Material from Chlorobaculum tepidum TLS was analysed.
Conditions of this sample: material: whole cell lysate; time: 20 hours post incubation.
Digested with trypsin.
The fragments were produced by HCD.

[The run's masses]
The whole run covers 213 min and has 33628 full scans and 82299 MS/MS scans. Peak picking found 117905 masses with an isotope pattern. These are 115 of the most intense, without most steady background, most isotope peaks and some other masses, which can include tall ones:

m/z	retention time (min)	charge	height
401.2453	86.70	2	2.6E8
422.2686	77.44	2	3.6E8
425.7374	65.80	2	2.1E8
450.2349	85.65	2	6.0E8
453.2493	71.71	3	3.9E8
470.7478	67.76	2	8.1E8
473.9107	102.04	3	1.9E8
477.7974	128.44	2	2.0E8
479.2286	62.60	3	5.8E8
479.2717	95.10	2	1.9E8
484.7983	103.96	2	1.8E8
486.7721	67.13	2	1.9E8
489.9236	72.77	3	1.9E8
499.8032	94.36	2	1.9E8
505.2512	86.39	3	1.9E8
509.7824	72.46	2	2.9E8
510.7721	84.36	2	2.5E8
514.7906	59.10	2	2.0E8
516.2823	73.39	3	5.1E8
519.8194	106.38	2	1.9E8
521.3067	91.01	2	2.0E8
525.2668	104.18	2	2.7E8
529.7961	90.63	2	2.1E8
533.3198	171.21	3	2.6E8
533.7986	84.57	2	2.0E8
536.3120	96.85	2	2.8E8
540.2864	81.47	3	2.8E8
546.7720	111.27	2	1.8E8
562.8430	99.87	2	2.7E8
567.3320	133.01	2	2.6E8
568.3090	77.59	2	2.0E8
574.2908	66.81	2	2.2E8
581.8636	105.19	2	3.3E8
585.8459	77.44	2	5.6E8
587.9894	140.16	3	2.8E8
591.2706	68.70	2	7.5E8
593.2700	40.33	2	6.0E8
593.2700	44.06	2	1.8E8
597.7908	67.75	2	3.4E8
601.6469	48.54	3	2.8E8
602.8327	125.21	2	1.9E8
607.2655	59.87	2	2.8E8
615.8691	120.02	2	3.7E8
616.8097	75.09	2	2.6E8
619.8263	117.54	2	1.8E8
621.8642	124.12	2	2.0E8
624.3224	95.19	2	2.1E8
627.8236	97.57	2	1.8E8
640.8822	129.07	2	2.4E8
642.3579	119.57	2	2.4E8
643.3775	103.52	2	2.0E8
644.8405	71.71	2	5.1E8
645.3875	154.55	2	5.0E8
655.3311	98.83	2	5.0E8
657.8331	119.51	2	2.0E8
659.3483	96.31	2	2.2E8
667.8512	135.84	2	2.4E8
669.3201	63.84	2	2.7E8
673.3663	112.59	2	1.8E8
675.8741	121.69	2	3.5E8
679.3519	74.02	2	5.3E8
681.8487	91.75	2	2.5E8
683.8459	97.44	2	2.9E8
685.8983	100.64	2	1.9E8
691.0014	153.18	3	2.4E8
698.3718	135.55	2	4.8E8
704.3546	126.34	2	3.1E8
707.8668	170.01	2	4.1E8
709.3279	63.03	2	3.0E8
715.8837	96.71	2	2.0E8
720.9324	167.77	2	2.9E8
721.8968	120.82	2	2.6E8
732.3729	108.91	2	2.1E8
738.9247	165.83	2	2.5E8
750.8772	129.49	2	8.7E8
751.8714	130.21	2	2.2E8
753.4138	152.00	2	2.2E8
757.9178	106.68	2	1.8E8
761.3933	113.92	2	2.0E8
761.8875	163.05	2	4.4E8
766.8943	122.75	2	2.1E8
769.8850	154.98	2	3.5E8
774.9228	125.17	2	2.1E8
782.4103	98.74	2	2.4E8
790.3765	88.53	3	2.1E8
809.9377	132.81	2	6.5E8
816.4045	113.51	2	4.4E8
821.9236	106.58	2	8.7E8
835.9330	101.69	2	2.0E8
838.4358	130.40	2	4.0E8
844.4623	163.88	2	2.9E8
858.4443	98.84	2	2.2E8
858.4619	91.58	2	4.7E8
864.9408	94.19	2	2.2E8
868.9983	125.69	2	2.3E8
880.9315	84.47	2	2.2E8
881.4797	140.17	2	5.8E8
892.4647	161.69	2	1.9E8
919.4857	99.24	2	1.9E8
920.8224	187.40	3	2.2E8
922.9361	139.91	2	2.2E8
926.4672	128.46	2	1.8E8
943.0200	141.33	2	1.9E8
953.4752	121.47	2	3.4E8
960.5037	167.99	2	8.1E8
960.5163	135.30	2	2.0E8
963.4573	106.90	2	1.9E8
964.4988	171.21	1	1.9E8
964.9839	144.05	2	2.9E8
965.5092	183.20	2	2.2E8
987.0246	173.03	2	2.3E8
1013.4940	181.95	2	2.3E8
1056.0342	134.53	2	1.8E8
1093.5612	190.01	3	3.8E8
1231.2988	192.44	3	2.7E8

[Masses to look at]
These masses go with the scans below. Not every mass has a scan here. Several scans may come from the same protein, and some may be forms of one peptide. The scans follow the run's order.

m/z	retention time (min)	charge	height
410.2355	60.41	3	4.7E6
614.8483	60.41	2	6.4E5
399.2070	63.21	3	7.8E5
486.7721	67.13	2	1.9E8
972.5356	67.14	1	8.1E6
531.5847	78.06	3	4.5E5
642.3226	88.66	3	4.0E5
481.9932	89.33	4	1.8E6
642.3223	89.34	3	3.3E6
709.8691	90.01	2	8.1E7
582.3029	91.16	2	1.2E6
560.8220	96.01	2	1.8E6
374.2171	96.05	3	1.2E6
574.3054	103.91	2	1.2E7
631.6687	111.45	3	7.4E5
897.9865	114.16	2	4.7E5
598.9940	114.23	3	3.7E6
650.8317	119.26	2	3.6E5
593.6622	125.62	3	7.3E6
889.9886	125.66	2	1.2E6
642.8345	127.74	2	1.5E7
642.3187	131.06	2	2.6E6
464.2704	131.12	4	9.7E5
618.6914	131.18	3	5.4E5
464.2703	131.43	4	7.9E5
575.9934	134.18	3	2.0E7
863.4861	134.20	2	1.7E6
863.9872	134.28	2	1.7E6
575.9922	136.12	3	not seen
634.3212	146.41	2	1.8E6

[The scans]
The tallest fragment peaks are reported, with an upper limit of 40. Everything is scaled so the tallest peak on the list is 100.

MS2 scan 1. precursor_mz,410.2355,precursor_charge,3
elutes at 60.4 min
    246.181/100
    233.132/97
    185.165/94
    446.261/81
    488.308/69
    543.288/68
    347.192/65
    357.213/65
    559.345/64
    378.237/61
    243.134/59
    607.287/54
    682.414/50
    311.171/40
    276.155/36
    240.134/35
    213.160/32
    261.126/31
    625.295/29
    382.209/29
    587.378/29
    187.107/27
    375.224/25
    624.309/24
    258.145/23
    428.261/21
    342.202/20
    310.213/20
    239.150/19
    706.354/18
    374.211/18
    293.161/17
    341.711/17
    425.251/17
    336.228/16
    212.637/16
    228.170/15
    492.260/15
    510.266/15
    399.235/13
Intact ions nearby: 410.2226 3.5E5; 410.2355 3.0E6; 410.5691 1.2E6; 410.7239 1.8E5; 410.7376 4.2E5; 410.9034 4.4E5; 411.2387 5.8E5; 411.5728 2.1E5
Candidate: QKAAAGDVIEVK (90%)
Source protein: Large ribosomal subunit protein bL21 (rplU, Q8KCB8)
Assignments:
- y2-H2O, 228.170
- b2-H2O, 239.150
- b2-NH3, 240.134
- y2, 246.181
- b3-NH3, 311.171
- int(VIE), 342.202
- y3-H2O, 357.213
- y3, 375.224
- b4-NH3, 382.209
- b4, 399.235
- y4, 488.308
- b10 2+, 492.260
- b6-NH3, 510.266
- y5, 587.378
- b7-H2O, 624.309
- b7-NH3, 625.295
Looks chimeric with: M[+15.9949]LIVAEK, 2+, precursor 410.24. Ions: b2 261.126, y2 276.155, y3 347.192, b3 374.211, y4 446.261, y5 559.345

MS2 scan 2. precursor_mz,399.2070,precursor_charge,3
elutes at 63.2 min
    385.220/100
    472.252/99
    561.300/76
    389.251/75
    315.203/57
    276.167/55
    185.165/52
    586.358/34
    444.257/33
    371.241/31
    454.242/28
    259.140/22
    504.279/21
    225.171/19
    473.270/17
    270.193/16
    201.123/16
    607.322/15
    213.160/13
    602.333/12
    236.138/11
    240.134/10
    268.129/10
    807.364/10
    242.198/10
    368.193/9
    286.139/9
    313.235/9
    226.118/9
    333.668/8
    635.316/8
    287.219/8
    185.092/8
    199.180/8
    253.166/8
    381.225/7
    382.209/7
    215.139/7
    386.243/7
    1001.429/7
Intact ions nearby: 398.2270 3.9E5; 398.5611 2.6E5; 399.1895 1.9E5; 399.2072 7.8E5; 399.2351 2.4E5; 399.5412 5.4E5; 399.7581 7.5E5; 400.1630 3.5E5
Candidate: RIDSYGDITR (99%)
Source protein: Carbon-nitrogen hydrolase family protein (CT1510, Q8KCB4)
Assignments:
- int(IT), 215.139
- a2, 242.198
- b2-NH3, 253.166
- y2-NH3, 259.140
- b2, 270.193
- y2, 276.167
- int(GDI), 286.139
- b3-NH3, 368.193
- y3-H2O, 371.241
- b3, 385.220
- y3, 389.251
- a4, 444.257
- b4-H2O, 454.242
- b4, 472.252
- y4, 504.279
- y5, 561.300
- a5, 607.322
- b5, 635.316
- b7, 807.364
Looks chimeric with: VIISAPAK, 2+, precursor 399.76. Ions: b2 213.160, y3 315.203, y4 386.243, y5 473.270, y6 586.358

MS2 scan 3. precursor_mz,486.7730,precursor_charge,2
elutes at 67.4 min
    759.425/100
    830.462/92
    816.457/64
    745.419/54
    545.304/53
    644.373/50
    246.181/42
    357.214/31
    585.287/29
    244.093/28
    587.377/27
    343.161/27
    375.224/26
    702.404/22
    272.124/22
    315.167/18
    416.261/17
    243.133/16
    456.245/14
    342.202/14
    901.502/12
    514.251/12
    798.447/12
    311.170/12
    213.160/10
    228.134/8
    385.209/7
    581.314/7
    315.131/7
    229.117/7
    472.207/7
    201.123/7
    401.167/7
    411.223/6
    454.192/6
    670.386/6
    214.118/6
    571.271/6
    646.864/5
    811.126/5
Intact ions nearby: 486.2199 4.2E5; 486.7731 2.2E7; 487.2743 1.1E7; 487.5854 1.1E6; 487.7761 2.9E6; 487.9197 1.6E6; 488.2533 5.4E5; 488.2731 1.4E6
Compared with scan 1, the neutral mass is about 256.15 Da lighter. Recurring here: scan 1's y2, y3 and y5.
Candidate: AAAGDVIEVK (99%)
Source protein: Large ribosomal subunit protein bL21 (rplU, Q8KCB8)
Assignments:
- b3, 214.118
- int(AGD), 244.093
- y2, 246.181
- int(GDV), 272.124
- int(AAGD), 315.131
- int(VIE), 342.202
- int(AGDV), 343.161
- y3-H2O, 357.214
- y3, 375.224
- int(GDVI), 385.209
- y5, 587.377
- y6, 702.404
- y7, 759.425
- y8, 830.462
- y9, 901.502

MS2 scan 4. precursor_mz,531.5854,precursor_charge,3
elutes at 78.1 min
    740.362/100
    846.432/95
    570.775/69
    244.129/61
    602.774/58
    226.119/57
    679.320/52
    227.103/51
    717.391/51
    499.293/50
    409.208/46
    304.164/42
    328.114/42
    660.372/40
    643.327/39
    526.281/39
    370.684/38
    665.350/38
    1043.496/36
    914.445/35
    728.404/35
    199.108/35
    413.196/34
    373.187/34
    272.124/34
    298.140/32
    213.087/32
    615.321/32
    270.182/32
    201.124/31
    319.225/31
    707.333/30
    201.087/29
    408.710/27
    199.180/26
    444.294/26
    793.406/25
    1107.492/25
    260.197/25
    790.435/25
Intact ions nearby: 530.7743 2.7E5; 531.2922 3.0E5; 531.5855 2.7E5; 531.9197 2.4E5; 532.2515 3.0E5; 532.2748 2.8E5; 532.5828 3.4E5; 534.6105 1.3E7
Candidate: KM[+15.9949]HIPDDPGFYEK (90%)
Source protein: Carbon-nitrogen hydrolase family protein (CT1510, Q8KCB4)
Assignments:
- y6 2+, 370.684
- b3, 413.196
- b4, 526.281
- y6, 740.362

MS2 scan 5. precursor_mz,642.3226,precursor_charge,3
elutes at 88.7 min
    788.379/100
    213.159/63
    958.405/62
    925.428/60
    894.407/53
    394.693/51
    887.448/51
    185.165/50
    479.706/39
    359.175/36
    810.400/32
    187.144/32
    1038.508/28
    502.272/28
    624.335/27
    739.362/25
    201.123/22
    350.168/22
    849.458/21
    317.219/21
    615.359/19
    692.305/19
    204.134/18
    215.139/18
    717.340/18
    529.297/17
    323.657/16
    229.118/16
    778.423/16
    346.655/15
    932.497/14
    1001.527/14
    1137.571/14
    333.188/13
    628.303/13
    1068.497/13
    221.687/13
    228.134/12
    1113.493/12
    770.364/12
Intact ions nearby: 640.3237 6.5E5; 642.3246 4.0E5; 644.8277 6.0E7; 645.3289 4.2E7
Candidate: GVHHNTAAVIDADGSYLGK (99%)
Source protein: Carbon-nitrogen hydrolase family protein (CT1510, Q8KCB4)
Assignments:
- int(VI-CO), 185.165
- int(ID-CO), 201.123
- y2, 204.134
- int(VI), 213.159
- int(ID), 229.118
- y3, 317.219
- b6 2+, 323.657
- b7-H2O 2+, 350.168
- b7 2+, 359.175
- b8 2+, 394.693
- y6, 624.335
- b7, 717.340
- y7, 739.362
- b8-H2O, 770.364
- b8, 788.379
- y8, 810.400
- b9, 887.448
- y9, 925.428
- y10, 1038.508
- y11, 1137.571

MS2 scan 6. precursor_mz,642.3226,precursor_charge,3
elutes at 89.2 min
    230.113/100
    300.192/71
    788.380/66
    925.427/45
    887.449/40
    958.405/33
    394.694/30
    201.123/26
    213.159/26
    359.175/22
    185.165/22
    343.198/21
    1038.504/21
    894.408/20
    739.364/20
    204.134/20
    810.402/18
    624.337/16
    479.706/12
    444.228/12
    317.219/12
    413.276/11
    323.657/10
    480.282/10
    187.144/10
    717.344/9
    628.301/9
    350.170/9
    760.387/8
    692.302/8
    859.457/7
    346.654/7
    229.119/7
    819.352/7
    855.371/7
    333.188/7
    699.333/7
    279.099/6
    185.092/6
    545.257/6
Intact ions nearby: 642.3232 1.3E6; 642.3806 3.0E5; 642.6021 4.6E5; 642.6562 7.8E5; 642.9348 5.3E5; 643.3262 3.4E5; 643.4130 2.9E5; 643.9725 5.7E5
Same precursor as scan 5. Shared peaks include scan 5's b9, y2, y3, y6, y7, y8, y9 and y10.
Candidate: GVHHNTAAVIDADGSYLGK (99%)
Source protein: Carbon-nitrogen hydrolase family protein (CT1510, Q8KCB4)
Assignments:
- int(VI-CO), 185.165
- int(ID-CO), 201.123
- y2, 204.134
- int(VI), 213.159
- int(ID), 229.119
- y3-NH3, 300.192
- y3, 317.219
- b6 2+, 323.657
- int(TAAV), 343.198
- b7-H2O 2+, 350.170
- b7 2+, 359.175
- b8 2+, 394.694
- b9 2+, 444.228
- y4, 480.282
- b5, 545.257
- y6, 624.337
- b6-H2O, 628.301
- b7-H2O, 699.333
- b7, 717.344
- y7, 739.364
- a8, 760.387
- b8, 788.380
- y8, 810.402
- a9, 859.457
- b9, 887.449
- y9, 925.427
- y10, 1038.504

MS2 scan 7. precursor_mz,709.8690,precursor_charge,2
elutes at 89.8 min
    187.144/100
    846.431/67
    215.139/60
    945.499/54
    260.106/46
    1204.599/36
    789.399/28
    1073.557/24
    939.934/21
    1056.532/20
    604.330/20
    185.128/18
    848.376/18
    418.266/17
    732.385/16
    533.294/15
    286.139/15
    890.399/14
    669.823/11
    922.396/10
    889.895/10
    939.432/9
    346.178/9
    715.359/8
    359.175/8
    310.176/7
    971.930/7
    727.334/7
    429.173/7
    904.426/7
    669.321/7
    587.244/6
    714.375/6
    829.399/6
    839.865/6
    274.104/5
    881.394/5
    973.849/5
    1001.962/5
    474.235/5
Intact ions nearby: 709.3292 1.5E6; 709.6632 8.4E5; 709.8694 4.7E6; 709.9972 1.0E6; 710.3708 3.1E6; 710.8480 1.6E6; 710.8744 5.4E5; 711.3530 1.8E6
Candidate: TLMQVNQADSALK (99%)
Source protein: Large ribosomal subunit protein bL21 (rplU, Q8KCB8)
Assignments:
- int(AL), 185.128
- a2, 187.144
- b2, 215.139
- int(MQ), 260.106
- int(ADS), 274.104
- b3, 346.178
- int(MQV), 359.175
- y4, 418.266
- int(NQAD), 429.173
- b4, 474.235
- y5, 533.294
- y6, 604.330
- y7-H2O, 714.375
- y7-NH3, 715.359
- y7, 732.385
- y8-NH3, 829.399
- y8, 846.431
- y9, 945.499
- y10-NH3, 1056.532
- y10, 1073.557
- y11, 1204.599

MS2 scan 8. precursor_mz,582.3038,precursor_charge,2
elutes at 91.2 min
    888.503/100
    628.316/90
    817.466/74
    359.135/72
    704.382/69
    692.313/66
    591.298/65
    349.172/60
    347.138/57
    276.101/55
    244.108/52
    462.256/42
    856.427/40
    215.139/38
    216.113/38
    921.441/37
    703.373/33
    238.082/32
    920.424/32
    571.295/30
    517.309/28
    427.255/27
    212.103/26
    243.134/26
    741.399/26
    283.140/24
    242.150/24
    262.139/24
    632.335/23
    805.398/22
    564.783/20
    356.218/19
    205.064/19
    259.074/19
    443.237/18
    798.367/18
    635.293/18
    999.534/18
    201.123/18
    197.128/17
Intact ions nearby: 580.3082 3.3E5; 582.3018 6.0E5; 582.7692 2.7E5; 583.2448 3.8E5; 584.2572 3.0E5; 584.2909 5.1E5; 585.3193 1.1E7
Candidate: M[+15.9949]QALIEISDK (99%)
Source protein: Large ribosomal subunit protein bL21 (rplU, Q8KCB8)
Assignments:
- b2-CH4SO, 212.103
- b2-NH3, 259.074
- y2, 262.139
- b2, 276.101
- b3-CH4SO, 283.140
- b3, 347.138
- y3, 349.172
- int(LIE), 356.218
- int(ALIE), 427.255
- y4, 462.256
- y5, 591.298
- y6, 704.382
- y7, 817.466
- y8, 888.503
- y9-NH3, 999.534
Looks chimeric with: GWDLGGAGAGM[+15.9949]R, 2+, precursor 582.27. Ions: b2 244.108, b3 359.135, y7 635.293, y8 692.313, y9 805.398, y10 920.424

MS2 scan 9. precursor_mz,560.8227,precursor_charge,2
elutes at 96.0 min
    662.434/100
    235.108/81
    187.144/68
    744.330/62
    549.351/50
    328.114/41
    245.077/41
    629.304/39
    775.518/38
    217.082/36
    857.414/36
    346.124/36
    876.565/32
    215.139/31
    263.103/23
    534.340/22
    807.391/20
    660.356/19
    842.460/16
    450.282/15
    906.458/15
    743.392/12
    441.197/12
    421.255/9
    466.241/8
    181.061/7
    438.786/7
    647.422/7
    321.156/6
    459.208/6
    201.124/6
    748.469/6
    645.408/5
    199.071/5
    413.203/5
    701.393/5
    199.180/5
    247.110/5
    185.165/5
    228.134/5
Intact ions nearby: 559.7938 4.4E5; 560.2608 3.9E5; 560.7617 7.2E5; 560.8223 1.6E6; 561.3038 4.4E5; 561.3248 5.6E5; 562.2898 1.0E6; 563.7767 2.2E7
Candidate: DETIIVFRK (99%)
Source protein: Large ribosomal subunit protein bL21 (rplU, Q8KCB8)
Assignments:
- int(TI-CO), 187.144
- int(TI), 215.139
- a2, 217.082
- b2, 245.077
- b3-H2O, 328.114
- b3, 346.124
- y7 2+, 438.786
- b4-H2O, 441.197
- y3, 450.282
- b4, 459.208
- y4, 549.351
- y5-NH3, 645.408
- y5, 662.434
- y6, 775.518
- y7, 876.565
Looks chimeric with: DFIDYQYR, 2+, precursor 560.26. Ions: b2 263.103, y3 466.241, y4 629.304, y5 744.330, y6 857.414

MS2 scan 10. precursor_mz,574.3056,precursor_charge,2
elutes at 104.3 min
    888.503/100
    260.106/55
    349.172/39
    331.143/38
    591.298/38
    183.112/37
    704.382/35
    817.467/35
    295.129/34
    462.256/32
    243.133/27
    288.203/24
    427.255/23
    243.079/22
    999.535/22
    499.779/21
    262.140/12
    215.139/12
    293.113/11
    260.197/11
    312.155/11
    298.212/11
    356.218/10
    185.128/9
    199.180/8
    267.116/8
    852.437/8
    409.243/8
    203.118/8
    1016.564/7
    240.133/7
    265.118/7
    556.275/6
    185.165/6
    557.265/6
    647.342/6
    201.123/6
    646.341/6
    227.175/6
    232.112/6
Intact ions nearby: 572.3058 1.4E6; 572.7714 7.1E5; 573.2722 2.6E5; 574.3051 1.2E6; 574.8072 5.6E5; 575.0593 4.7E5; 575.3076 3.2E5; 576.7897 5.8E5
Relative to scan 8, this peptide measures about 16.00 Da lighter. Recurring here: scan 8's y2, y3, y4, y5, y6, y7 and y8. Moved by the same mass: scan 8's b2 to 260.106, b3 to 331.143.
Candidate: MQALIEISDK (99%)
Source protein: Large ribosomal subunit protein bL21 (rplU, Q8KCB8)
Assignments:
- int(IS-H2O), 183.112
- int(AL), 185.128
- int(LI-CO), 199.180
- int(IS), 201.123
- int(IE-CO), 215.139
- int(LI), 227.175
- a2, 232.112
- b2-NH3, 243.079
- int(IE), 243.133
- b2, 260.106
- y2, 262.140
- int(ALI), 298.212
- b3, 331.143
- y3, 349.172
- int(LIE), 356.218
- int(ALIE), 427.255
- y4, 462.256
- y9-H2O 2+, 499.779
- y5, 591.298
- y6, 704.382
- y7, 817.467
- y8, 888.503
- y9-NH3, 999.535
- y9, 1016.564

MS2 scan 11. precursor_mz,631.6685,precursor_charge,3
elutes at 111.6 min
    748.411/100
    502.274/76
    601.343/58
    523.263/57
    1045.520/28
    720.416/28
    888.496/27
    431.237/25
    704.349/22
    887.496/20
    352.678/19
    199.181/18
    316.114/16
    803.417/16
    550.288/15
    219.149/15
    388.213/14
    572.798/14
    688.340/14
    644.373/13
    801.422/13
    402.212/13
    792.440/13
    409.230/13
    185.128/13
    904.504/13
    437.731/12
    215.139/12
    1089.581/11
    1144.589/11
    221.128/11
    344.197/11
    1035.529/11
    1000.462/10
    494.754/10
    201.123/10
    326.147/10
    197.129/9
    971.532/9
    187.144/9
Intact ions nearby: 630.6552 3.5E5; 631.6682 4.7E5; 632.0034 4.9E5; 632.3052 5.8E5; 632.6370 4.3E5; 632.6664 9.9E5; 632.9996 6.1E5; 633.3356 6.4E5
Candidate: TSHLGHAVANGVFVAAANR via the M+1 peak (99%)
Source protein: Carbon-nitrogen hydrolase family protein (CT1510, Q8KCB4)
Assignments:
- b3, 326.147
- b7 2+, 352.678
- b8 2+, 402.212
- y4, 431.237
- b9 2+, 437.731
- b10 2+, 494.754
- y5, 502.274
- b11 2+, 523.263
- b12 2+, 572.798
- y6, 601.343
- b7, 704.349
- y7, 748.411
- b8, 803.417
- y9, 904.504
- b11, 1045.520
- y11, 1089.581
- b12, 1144.589

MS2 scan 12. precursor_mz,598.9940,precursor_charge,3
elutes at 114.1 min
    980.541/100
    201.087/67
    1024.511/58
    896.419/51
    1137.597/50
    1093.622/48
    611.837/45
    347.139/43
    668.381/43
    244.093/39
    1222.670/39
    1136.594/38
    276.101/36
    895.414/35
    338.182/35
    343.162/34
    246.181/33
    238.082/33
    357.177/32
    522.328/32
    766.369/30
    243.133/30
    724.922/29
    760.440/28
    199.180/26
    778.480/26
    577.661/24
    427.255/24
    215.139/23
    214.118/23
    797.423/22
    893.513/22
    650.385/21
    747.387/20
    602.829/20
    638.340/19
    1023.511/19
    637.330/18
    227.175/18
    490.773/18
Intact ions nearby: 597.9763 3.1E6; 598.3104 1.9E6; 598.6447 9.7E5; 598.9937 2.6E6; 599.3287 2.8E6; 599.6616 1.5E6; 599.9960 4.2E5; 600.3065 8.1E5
Compared with scan 8, this peptide measures about 631.37 Da heavier. The peaks in common include scan 8's b2 and b3. Shifted by that mass: scan 8's y2 to 893.513 (y7 here), y3 to 980.541 (y8 here), y4 to 1093.622 (y9 here), y5 to 1222.670 (y10 here).
Candidate: M[+15.9949]QALIEISDKQYLVK (99%)
Source protein: Large ribosomal subunit protein bL21 (rplU, Q8KCB8)
Assignments:
- int(LI-CO), 199.180
- int(IE-CO), 215.139
- int(LI), 227.175
- int(IE), 243.133
- y2, 246.181
- b2, 276.101
- b3, 347.139
- int(ALIE), 427.255
- y8 2+, 490.773
- y4, 522.328
- p-CH4SO 3+, 577.661
- y10-H2O 2+, 602.829
- y10 2+, 611.837
- b11 2+, 637.330
- y5, 650.385
- y11 2+, 668.381
- y12 2+, 724.922
- y13 2+, 760.440
- y6, 778.480
- b7-H2O, 797.423
- y7, 893.513
- y8, 980.541
- y9, 1093.622
- y10, 1222.670
Looks chimeric with: AEVNEILKEEGLEYR, 3+, precursor 597.98. Ions: b2 201.087, y2 338.182, y6 766.369, y7 895.414, y8 1023.511, y9 1136.594

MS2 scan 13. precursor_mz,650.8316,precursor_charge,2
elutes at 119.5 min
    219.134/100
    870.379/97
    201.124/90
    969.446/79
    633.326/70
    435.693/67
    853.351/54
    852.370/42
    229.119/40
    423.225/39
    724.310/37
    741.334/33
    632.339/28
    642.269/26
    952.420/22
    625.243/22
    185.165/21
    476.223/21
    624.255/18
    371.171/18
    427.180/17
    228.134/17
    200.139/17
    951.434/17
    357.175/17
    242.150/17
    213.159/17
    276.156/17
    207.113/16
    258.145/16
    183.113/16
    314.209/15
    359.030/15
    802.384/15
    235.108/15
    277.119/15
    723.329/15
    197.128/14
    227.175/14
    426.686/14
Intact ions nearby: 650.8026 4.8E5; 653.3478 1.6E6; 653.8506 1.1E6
Candidate: QHM[+15.9949]TQVEVLSL (99%)
Source protein: Large ribosomal subunit protein bL21 (rplU, Q8KCB8)
Assignments:
- int(VL-CO), 185.165
- int(QV-CO), 200.139
- y2-H2O, 201.124
- int(VL), 213.159
- y2, 219.134
- int(QV), 228.134
- int(VE), 229.119
- y3-H2O, 314.209
- int(QVE), 357.175
- b6 2+, 371.171
- b7-H2O 2+, 426.686
- b7-NH3 2+, 427.180
- b7 2+, 435.693
- b8-H2O 2+, 476.223
- b5-H2O, 624.255
- b5-NH3, 625.243
- b5, 642.269
- b6-H2O, 723.329
- b6-NH3, 724.310
- b6, 741.334
- b7-H2O, 852.370
- b7-NH3, 853.351
- b7, 870.379
- b8-H2O, 951.434
- b8-NH3, 952.420
- b8, 969.446

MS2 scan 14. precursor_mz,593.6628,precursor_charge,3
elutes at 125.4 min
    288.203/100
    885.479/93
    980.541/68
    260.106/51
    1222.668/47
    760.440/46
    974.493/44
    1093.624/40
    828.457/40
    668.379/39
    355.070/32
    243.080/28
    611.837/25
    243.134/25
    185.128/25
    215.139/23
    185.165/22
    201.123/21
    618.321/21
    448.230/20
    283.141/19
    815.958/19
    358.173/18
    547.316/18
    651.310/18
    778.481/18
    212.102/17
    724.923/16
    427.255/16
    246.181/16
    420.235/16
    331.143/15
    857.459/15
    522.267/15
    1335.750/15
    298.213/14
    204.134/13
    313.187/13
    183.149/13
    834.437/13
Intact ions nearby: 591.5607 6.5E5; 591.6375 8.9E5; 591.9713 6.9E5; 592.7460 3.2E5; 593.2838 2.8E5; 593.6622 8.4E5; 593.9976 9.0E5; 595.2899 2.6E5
Relative to scan 12, the neutral mass is about 15.99 Da lighter. Shared peaks include scan 12's y6, y8, y9, y10, y10 2+, y11 2+, y12 2+ and y13 2+. Moved by the same mass: scan 12's b2 to 260.106, b3 to 331.143.
Candidate: MQALIEISDKQYLVK (99%)
Source protein: Large ribosomal subunit protein bL21 (rplU, Q8KCB8)
Assignments:
- int(AL), 185.128
- int(IS), 201.123
- int(IE-CO), 215.139
- b2-NH3, 243.080
- int(IE), 243.134
- y2, 246.181
- b2, 260.106
- int(ALI), 298.213
- int(QAL), 313.187
- b3, 331.143
- int(ALIE), 427.255
- y9 2+, 547.316
- y10 2+, 611.837
- y11 2+, 668.379
- y12 2+, 724.923
- y13 2+, 760.440
- y6, 778.481
- y14-NH3 2+, 815.958
- y8, 980.541
- y9, 1093.624
- y10, 1222.668
- y11, 1335.750

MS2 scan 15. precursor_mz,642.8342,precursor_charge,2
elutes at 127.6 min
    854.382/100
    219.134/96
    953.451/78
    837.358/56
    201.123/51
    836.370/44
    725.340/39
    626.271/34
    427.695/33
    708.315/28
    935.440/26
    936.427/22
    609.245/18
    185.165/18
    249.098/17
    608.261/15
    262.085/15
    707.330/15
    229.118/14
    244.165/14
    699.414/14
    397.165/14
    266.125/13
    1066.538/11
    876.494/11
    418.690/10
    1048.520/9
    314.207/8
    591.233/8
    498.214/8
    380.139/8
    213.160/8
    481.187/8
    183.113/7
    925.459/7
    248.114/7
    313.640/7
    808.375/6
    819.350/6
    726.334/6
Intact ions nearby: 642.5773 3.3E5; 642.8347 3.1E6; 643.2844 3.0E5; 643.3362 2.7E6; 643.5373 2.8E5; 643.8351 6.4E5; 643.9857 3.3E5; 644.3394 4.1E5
Against scan 13, this peptide measures about 15.99 Da lighter. The peaks in common include scan 13's y2. Moved by the same mass, divided by the ion's charge: scan 13's b5 to 626.271, b6 to 725.340, b7 to 854.382, b7 2+ to 427.695, b8 to 953.451.
Candidate: QHMTQVEVLSL (99%)
Source protein: Large ribosomal subunit protein bL21 (rplU, Q8KCB8)
Assignments:
- int(VL-CO), 185.165
- y2-H2O, 201.123
- int(VL), 213.160
- y2, 219.134
- int(VE), 229.118
- b2-H2O, 248.114
- b2-NH3, 249.098
- b2, 266.125
- b5 2+, 313.640
- y3-H2O, 314.207
- b3-NH3, 380.139
- b3, 397.165
- b7-H2O 2+, 418.690
- b7 2+, 427.695
- b4-NH3, 481.187
- b4, 498.214
- b5-H2O, 608.261
- b5-NH3, 609.245
- b5, 626.271
- b6-H2O, 707.330
- b6-NH3, 708.315
- b6, 725.340
- b7-H2O, 836.370
- b7-NH3, 837.358
- b7, 854.382
- a8, 925.459
- b8-H2O, 935.440
- b8-NH3, 936.427
- b8, 953.451
- b9-H2O, 1048.520
- b9, 1066.538

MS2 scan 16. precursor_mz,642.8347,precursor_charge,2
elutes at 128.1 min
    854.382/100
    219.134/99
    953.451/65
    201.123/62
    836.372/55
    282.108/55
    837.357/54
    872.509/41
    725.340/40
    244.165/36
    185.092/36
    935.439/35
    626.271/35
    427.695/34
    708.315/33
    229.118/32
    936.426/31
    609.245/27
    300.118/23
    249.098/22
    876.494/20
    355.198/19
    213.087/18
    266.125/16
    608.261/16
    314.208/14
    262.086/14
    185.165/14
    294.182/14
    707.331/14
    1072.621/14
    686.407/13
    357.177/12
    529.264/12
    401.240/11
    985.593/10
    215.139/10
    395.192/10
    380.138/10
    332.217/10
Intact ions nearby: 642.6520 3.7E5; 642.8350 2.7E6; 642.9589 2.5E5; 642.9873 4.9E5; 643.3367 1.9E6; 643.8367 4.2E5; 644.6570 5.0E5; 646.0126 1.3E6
The same precursor as scan 15. The peaks in common include that scan's b2, b5, b6, b7, b7 2+, b8 and y2.
Candidate: QHMTQVEVLSL (99%)
Source protein: Large ribosomal subunit protein bL21 (rplU, Q8KCB8)
Assignments:
- y2-H2O, 201.123
- y2, 219.134
- int(VE), 229.118
- b2-NH3, 249.098
- b2, 266.125
- y3-H2O, 314.208
- y3, 332.217
- int(QVE), 357.177
- b3-NH3, 380.138
- b7 2+, 427.695
- b5-H2O, 608.261
- b5-NH3, 609.245
- b5, 626.271
- b6-H2O, 707.331
- b6-NH3, 708.315
- b6, 725.340
- b7-H2O, 836.372
- b7-NH3, 837.357
- b7, 854.382
- b8-H2O, 935.439
- b8-NH3, 936.426
- b8, 953.451

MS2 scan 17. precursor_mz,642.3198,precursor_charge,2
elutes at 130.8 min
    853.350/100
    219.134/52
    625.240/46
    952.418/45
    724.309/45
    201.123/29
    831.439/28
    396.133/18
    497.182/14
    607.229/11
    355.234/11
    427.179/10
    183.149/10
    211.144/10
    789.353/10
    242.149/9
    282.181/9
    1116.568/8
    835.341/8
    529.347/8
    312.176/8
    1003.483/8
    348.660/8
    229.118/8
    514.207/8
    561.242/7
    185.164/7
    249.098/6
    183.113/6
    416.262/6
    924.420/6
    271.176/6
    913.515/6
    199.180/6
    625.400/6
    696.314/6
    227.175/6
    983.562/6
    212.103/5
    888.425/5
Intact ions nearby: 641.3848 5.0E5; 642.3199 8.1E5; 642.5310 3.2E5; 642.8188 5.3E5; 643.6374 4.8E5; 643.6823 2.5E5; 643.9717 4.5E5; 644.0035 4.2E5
Compared with scan 13, the neutral mass is about 17.02 Da lighter. Recurring here: scan 13's y2. Moved by the same mass, divided by the ion's charge: that scan's b5 to 625.240, b6 to 724.309, b7 to 853.350, b7 2+ to 427.179, b8 to 952.418.
Candidate: [-17.0265]-QHM[+15.9949]TQVEVLSL (99%)
Source protein: Large ribosomal subunit protein bL21 (rplU, Q8KCB8)
Assignments:
- y2-H2O, 201.123
- y2, 219.134
- int(VE), 229.118
- b2, 249.098
- b3, 396.133
- b7 2+, 427.179
- b4, 497.182
- int(HM[+15.9949]TQ), 514.207
- b5-CH4SO, 561.242
- b5-H2O, 607.229
- b5, 625.240
- a6, 696.314
- b6, 724.309
- b7-CH4SO, 789.353
- b7-H2O, 835.341
- b7, 853.350
- b8-CH4SO, 888.425
- a8, 924.420
- b8, 952.418

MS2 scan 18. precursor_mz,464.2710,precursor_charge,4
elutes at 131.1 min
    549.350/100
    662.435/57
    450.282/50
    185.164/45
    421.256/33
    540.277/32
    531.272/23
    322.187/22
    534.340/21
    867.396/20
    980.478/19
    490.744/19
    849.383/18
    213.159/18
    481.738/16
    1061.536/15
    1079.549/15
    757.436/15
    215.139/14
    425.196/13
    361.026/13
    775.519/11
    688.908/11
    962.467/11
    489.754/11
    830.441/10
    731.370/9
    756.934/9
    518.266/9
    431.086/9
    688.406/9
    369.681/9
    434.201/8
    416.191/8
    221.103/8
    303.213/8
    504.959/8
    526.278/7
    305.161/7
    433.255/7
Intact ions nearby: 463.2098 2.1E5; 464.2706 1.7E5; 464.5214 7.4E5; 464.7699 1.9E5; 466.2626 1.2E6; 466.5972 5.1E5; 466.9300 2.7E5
Against scan 9, this peptide measures about 733.42 Da heavier. Shared peaks include scan 9's y3, y4, y5 and y6. Shifted by that mass: scan 9's b3 to 1079.549 (b9 here).
Candidate: VLEHVRDETIIVFRK (99%)
Source protein: Large ribosomal subunit protein bL21 (rplU, Q8KCB8)
Assignments:
- a2, 185.164
- b2, 213.159
- int(TI), 215.139
- y2, 303.213
- y3-NH3, 433.255
- y3, 450.282
- b8 2+, 489.754
- y12 3+, 504.959
- b9-H2O 2+, 531.272
- b9 2+, 540.277
- y4, 549.350
- y5, 662.435
- y11 2+, 688.406
- y11 2+ isotope, 688.908
- y12 2+, 756.934
- y12 2+ isotope, 757.436
- y6, 775.519
- b9-H2O, 1061.536
- b9, 1079.549

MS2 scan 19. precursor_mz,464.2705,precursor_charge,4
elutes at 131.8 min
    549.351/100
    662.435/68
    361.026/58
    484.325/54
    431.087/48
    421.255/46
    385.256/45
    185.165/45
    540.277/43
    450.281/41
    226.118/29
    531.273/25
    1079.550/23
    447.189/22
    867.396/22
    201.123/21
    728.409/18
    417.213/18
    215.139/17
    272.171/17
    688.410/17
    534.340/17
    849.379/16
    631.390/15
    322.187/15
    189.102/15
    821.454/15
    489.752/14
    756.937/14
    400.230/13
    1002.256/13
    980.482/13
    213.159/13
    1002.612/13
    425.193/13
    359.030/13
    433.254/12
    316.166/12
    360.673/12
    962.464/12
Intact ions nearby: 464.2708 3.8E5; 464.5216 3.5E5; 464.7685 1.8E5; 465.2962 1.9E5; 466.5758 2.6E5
Same precursor as scan 18. Recurring here: scan 18's b8 2+, b9, b9 2+, y3, y4, y5, y11 2+ and y12 2+.
Candidate: VLEHVRDETIIVFRK (99%)
Source protein: Large ribosomal subunit protein bL21 (rplU, Q8KCB8)
Assignments:
- a2, 185.165
- b2, 213.159
- int(TI), 215.139
- y3-NH3, 433.254
- y3, 450.281
- b8 2+, 489.752
- b9-H2O 2+, 531.273
- b9 2+, 540.277
- y4, 549.351
- y5, 662.435
- y11 2+, 688.410
- y12 2+, 756.937
- y13 2+, 821.454
- b9, 1079.550

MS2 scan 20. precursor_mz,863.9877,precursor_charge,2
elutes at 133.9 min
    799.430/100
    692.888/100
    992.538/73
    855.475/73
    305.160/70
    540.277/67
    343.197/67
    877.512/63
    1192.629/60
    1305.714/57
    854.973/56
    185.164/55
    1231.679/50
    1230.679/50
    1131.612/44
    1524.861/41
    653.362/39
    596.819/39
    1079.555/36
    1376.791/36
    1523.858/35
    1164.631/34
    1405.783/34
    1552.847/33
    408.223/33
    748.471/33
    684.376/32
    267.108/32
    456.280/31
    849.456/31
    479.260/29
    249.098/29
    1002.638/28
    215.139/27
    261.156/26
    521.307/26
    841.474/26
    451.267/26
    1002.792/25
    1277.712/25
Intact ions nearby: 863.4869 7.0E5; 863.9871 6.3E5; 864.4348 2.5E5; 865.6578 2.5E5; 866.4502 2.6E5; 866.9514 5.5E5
Candidate: VLEHVRDETIIVFR via the M+1 peak (99%)
Source protein: Large ribosomal subunit protein bL21 (rplU, Q8KCB8)
Assignments:
- a2, 185.164
- int(TI), 215.139
- int(EH-H2O), 249.098
- int(EH), 267.108
- y2-NH3, 305.160
- a4, 451.267
- b4, 479.260
- b9 2+, 540.277
- b10 2+, 596.819
- b11 2+, 653.362
- y11-NH3 2+, 684.376
- y11 2+, 692.888
- y6, 748.471
- b7, 849.456
- p-NH3 2+, 854.973
- p-NH3 2+ isotope, 855.475
- y7, 877.512
- y8, 992.538
- b9, 1079.555
- y9-NH3, 1131.612
- a10, 1164.631
- b10, 1192.629
- y10-NH3, 1230.679
- y10-NH3 isotope, 1231.679
- a11, 1277.712
- b11, 1305.714

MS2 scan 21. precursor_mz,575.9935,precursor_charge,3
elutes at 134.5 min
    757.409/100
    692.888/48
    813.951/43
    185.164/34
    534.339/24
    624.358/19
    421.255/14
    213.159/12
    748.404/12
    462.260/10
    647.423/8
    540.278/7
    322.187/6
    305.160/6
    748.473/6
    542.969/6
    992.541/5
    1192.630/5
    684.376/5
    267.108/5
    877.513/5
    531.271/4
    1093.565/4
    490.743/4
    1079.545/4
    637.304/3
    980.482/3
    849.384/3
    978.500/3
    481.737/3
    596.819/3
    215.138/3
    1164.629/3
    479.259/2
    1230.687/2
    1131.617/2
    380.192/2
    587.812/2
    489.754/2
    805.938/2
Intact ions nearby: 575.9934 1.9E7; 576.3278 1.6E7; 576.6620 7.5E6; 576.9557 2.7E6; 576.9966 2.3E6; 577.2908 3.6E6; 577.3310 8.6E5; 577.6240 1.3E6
Against scan 19, the neutral mass is about 128.09 Da lighter. The peaks in common include scan 19's b2, b8 2+, b9 and b9 2+. Shifted by that mass, divided by the ion's charge: scan 19's y3 to 322.187 (y2 here), y4 to 421.255 (y3 here), y5 to 534.339 (y4 here), y11 2+ to 624.358 (y10 2+ here), y12 2+ to 692.888 (y11 2+ here).
Candidate: VLEHVRDETIIVFR (99%)
Source protein: Large ribosomal subunit protein bL21 (rplU, Q8KCB8)
Assignments:
- a2, 185.164
- b2, 213.159
- int(TI), 215.138
- int(EH), 267.108
- y2-NH3, 305.160
- y2, 322.187
- int(LEH), 380.192
- y3, 421.255
- y11 3+, 462.260
- b4, 479.259
- b8 2+, 489.754
- b9-H2O 2+, 531.271
- y4, 534.339
- b9 2+, 540.278
- y13 3+, 542.969
- b10-H2O 2+, 587.812
- b10 2+, 596.819
- y10 2+, 624.358
- y5, 647.423
- y11-NH3 2+, 684.376
- y11 2+, 692.888
- y12-H2O 2+, 748.404
- y6, 748.473
- y12 2+, 757.409
- y13 2+, 813.951
- y7, 877.513
- b8, 978.500
- y8, 992.541
- b9, 1079.545
- y9-NH3, 1131.617
- a10, 1164.629
- b10, 1192.630
- y10-NH3, 1230.687

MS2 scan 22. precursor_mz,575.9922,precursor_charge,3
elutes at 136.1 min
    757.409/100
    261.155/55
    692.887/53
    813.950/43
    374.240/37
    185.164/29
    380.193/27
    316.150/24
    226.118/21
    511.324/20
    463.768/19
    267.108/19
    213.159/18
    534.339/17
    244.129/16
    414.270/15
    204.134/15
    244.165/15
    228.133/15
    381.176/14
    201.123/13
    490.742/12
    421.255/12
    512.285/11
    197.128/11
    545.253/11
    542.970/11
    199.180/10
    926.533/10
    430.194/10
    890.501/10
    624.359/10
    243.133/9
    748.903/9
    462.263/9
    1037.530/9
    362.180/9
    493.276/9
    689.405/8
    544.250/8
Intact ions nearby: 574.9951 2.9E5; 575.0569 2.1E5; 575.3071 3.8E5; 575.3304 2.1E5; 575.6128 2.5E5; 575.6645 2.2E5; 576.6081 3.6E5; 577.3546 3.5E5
The same precursor as scan 21, but 2 min later. Recurring here: scan 21's y3, y4, y10 2+, y11 2+, y11 3+, y12 2+, y13 2+ and y13 3+.
Candidate: VLEHVRDETIIVFR (90%)
Source protein: Large ribosomal subunit protein bL21 (rplU, Q8KCB8)
Assignments:
- a2, 185.164
- b2, 213.159
- int(LEH-H2O), 362.180
- int(LEH), 380.193
- y3, 421.255
- y11 3+, 462.263
- y4, 534.339
- y13 3+, 542.970
- y10 2+, 624.359
- y11 2+, 692.887
- y12 2+, 757.409
- y13 2+, 813.950

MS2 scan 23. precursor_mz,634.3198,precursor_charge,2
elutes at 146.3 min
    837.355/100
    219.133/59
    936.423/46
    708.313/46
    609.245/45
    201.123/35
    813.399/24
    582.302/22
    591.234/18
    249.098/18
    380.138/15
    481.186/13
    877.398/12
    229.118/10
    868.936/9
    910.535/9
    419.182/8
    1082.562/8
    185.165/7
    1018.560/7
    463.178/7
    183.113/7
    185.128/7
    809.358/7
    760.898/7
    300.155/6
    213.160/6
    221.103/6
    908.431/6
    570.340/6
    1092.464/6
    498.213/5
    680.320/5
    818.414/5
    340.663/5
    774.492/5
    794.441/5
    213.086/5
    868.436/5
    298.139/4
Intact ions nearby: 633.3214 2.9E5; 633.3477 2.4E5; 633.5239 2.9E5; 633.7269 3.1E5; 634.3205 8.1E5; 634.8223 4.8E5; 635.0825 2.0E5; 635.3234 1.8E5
Compared with scan 17, the neutral mass is about 16.00 Da lighter. The peaks in common include that scan's b2 and y2. Shifted by that mass: that scan's b3 to 380.138, b4 to 481.186, b5 to 609.245, b6 to 708.313, b7 to 837.355.
Candidate: [-17.0265]-QHMTQVEVLSL (99%)
Source protein: Large ribosomal subunit protein bL21 (rplU, Q8KCB8)
Assignments:
- int(VL-CO), 185.165
- y2-H2O, 201.123
- int(VL), 213.160
- y2, 219.133
- a2, 221.103
- int(VE), 229.118
- b2, 249.098
- b3, 380.138
- b7 2+, 419.182
- b4-H2O, 463.178
- b4, 481.186
- int(HMTQ), 498.213
- b5-H2O, 591.234
- b5, 609.245
- a6, 680.320
- b6, 708.313
- a7, 809.358
- b7, 837.355
- a8, 908.431
- b8, 936.423

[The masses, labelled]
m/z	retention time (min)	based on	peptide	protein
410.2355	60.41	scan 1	QKAAAGDVIEVK	rplU
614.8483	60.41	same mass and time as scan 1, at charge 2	QKAAAGDVIEVK	rplU
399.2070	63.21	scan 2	RIDSYGDITR	Carbon-nitrogen hydrolase family protein (Q8KCB4)
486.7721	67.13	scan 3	AAAGDVIEVK	rplU
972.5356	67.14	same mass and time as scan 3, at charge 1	AAAGDVIEVK	rplU
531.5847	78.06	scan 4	KM[+15.9949]HIPDDPGFYEK	Carbon-nitrogen hydrolase family protein (Q8KCB4)
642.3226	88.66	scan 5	GVHHNTAAVIDADGSYLGK	Carbon-nitrogen hydrolase family protein (Q8KCB4)
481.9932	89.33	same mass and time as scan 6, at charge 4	GVHHNTAAVIDADGSYLGK	Carbon-nitrogen hydrolase family protein (Q8KCB4)
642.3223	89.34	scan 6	GVHHNTAAVIDADGSYLGK	Carbon-nitrogen hydrolase family protein (Q8KCB4)
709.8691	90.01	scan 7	TLMQVNQADSALK	rplU
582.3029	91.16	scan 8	M[+15.9949]QALIEISDK	rplU
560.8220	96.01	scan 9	DETIIVFRK	rplU
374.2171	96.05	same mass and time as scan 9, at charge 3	DETIIVFRK	rplU
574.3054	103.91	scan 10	MQALIEISDK	rplU
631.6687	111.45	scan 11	TSHLGHAVANGVFVAAANR via the M+1 peak	Carbon-nitrogen hydrolase family protein (Q8KCB4)
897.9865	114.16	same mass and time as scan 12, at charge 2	M[+15.9949]QALIEISDKQYLVK	rplU
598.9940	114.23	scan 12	M[+15.9949]QALIEISDKQYLVK	rplU
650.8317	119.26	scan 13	QHM[+15.9949]TQVEVLSL	rplU
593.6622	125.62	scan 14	MQALIEISDKQYLVK	rplU
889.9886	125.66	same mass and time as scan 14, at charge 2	MQALIEISDKQYLVK	rplU
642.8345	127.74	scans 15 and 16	QHMTQVEVLSL	rplU
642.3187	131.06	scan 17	[-17.0265]-QHM[+15.9949]TQVEVLSL	rplU
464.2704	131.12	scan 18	VLEHVRDETIIVFRK	rplU
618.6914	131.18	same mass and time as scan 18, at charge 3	VLEHVRDETIIVFRK	rplU
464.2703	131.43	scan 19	VLEHVRDETIIVFRK	rplU
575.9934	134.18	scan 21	VLEHVRDETIIVFR	rplU
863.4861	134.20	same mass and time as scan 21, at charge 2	VLEHVRDETIIVFR	rplU
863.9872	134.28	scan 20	VLEHVRDETIIVFR via the M+1 peak	rplU
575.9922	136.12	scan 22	VLEHVRDETIIVFR	rplU
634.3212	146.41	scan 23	[-17.0265]-QHMTQVEVLSL	rplU

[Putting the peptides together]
- Scans 1, 3, 7, 8, 9, 10, 12, 13, 14, 15, 16, 17, 18, 19, 20, 21, 22 and 23: 9 peptides of Large ribosomal subunit protein bL21 (rplU, Q8KCB8). These scans cover residues 1-15, 25-49, 57-71 and 85-95 of its 95 residues.
- Scans 2, 4, 5, 6 and 11: 4 peptides of Carbon-nitrogen hydrolase family protein (CT1510, Q8KCB4). These scans cover residues 97-115, 118-130, 202-220 and 277-286 of its 291 residues.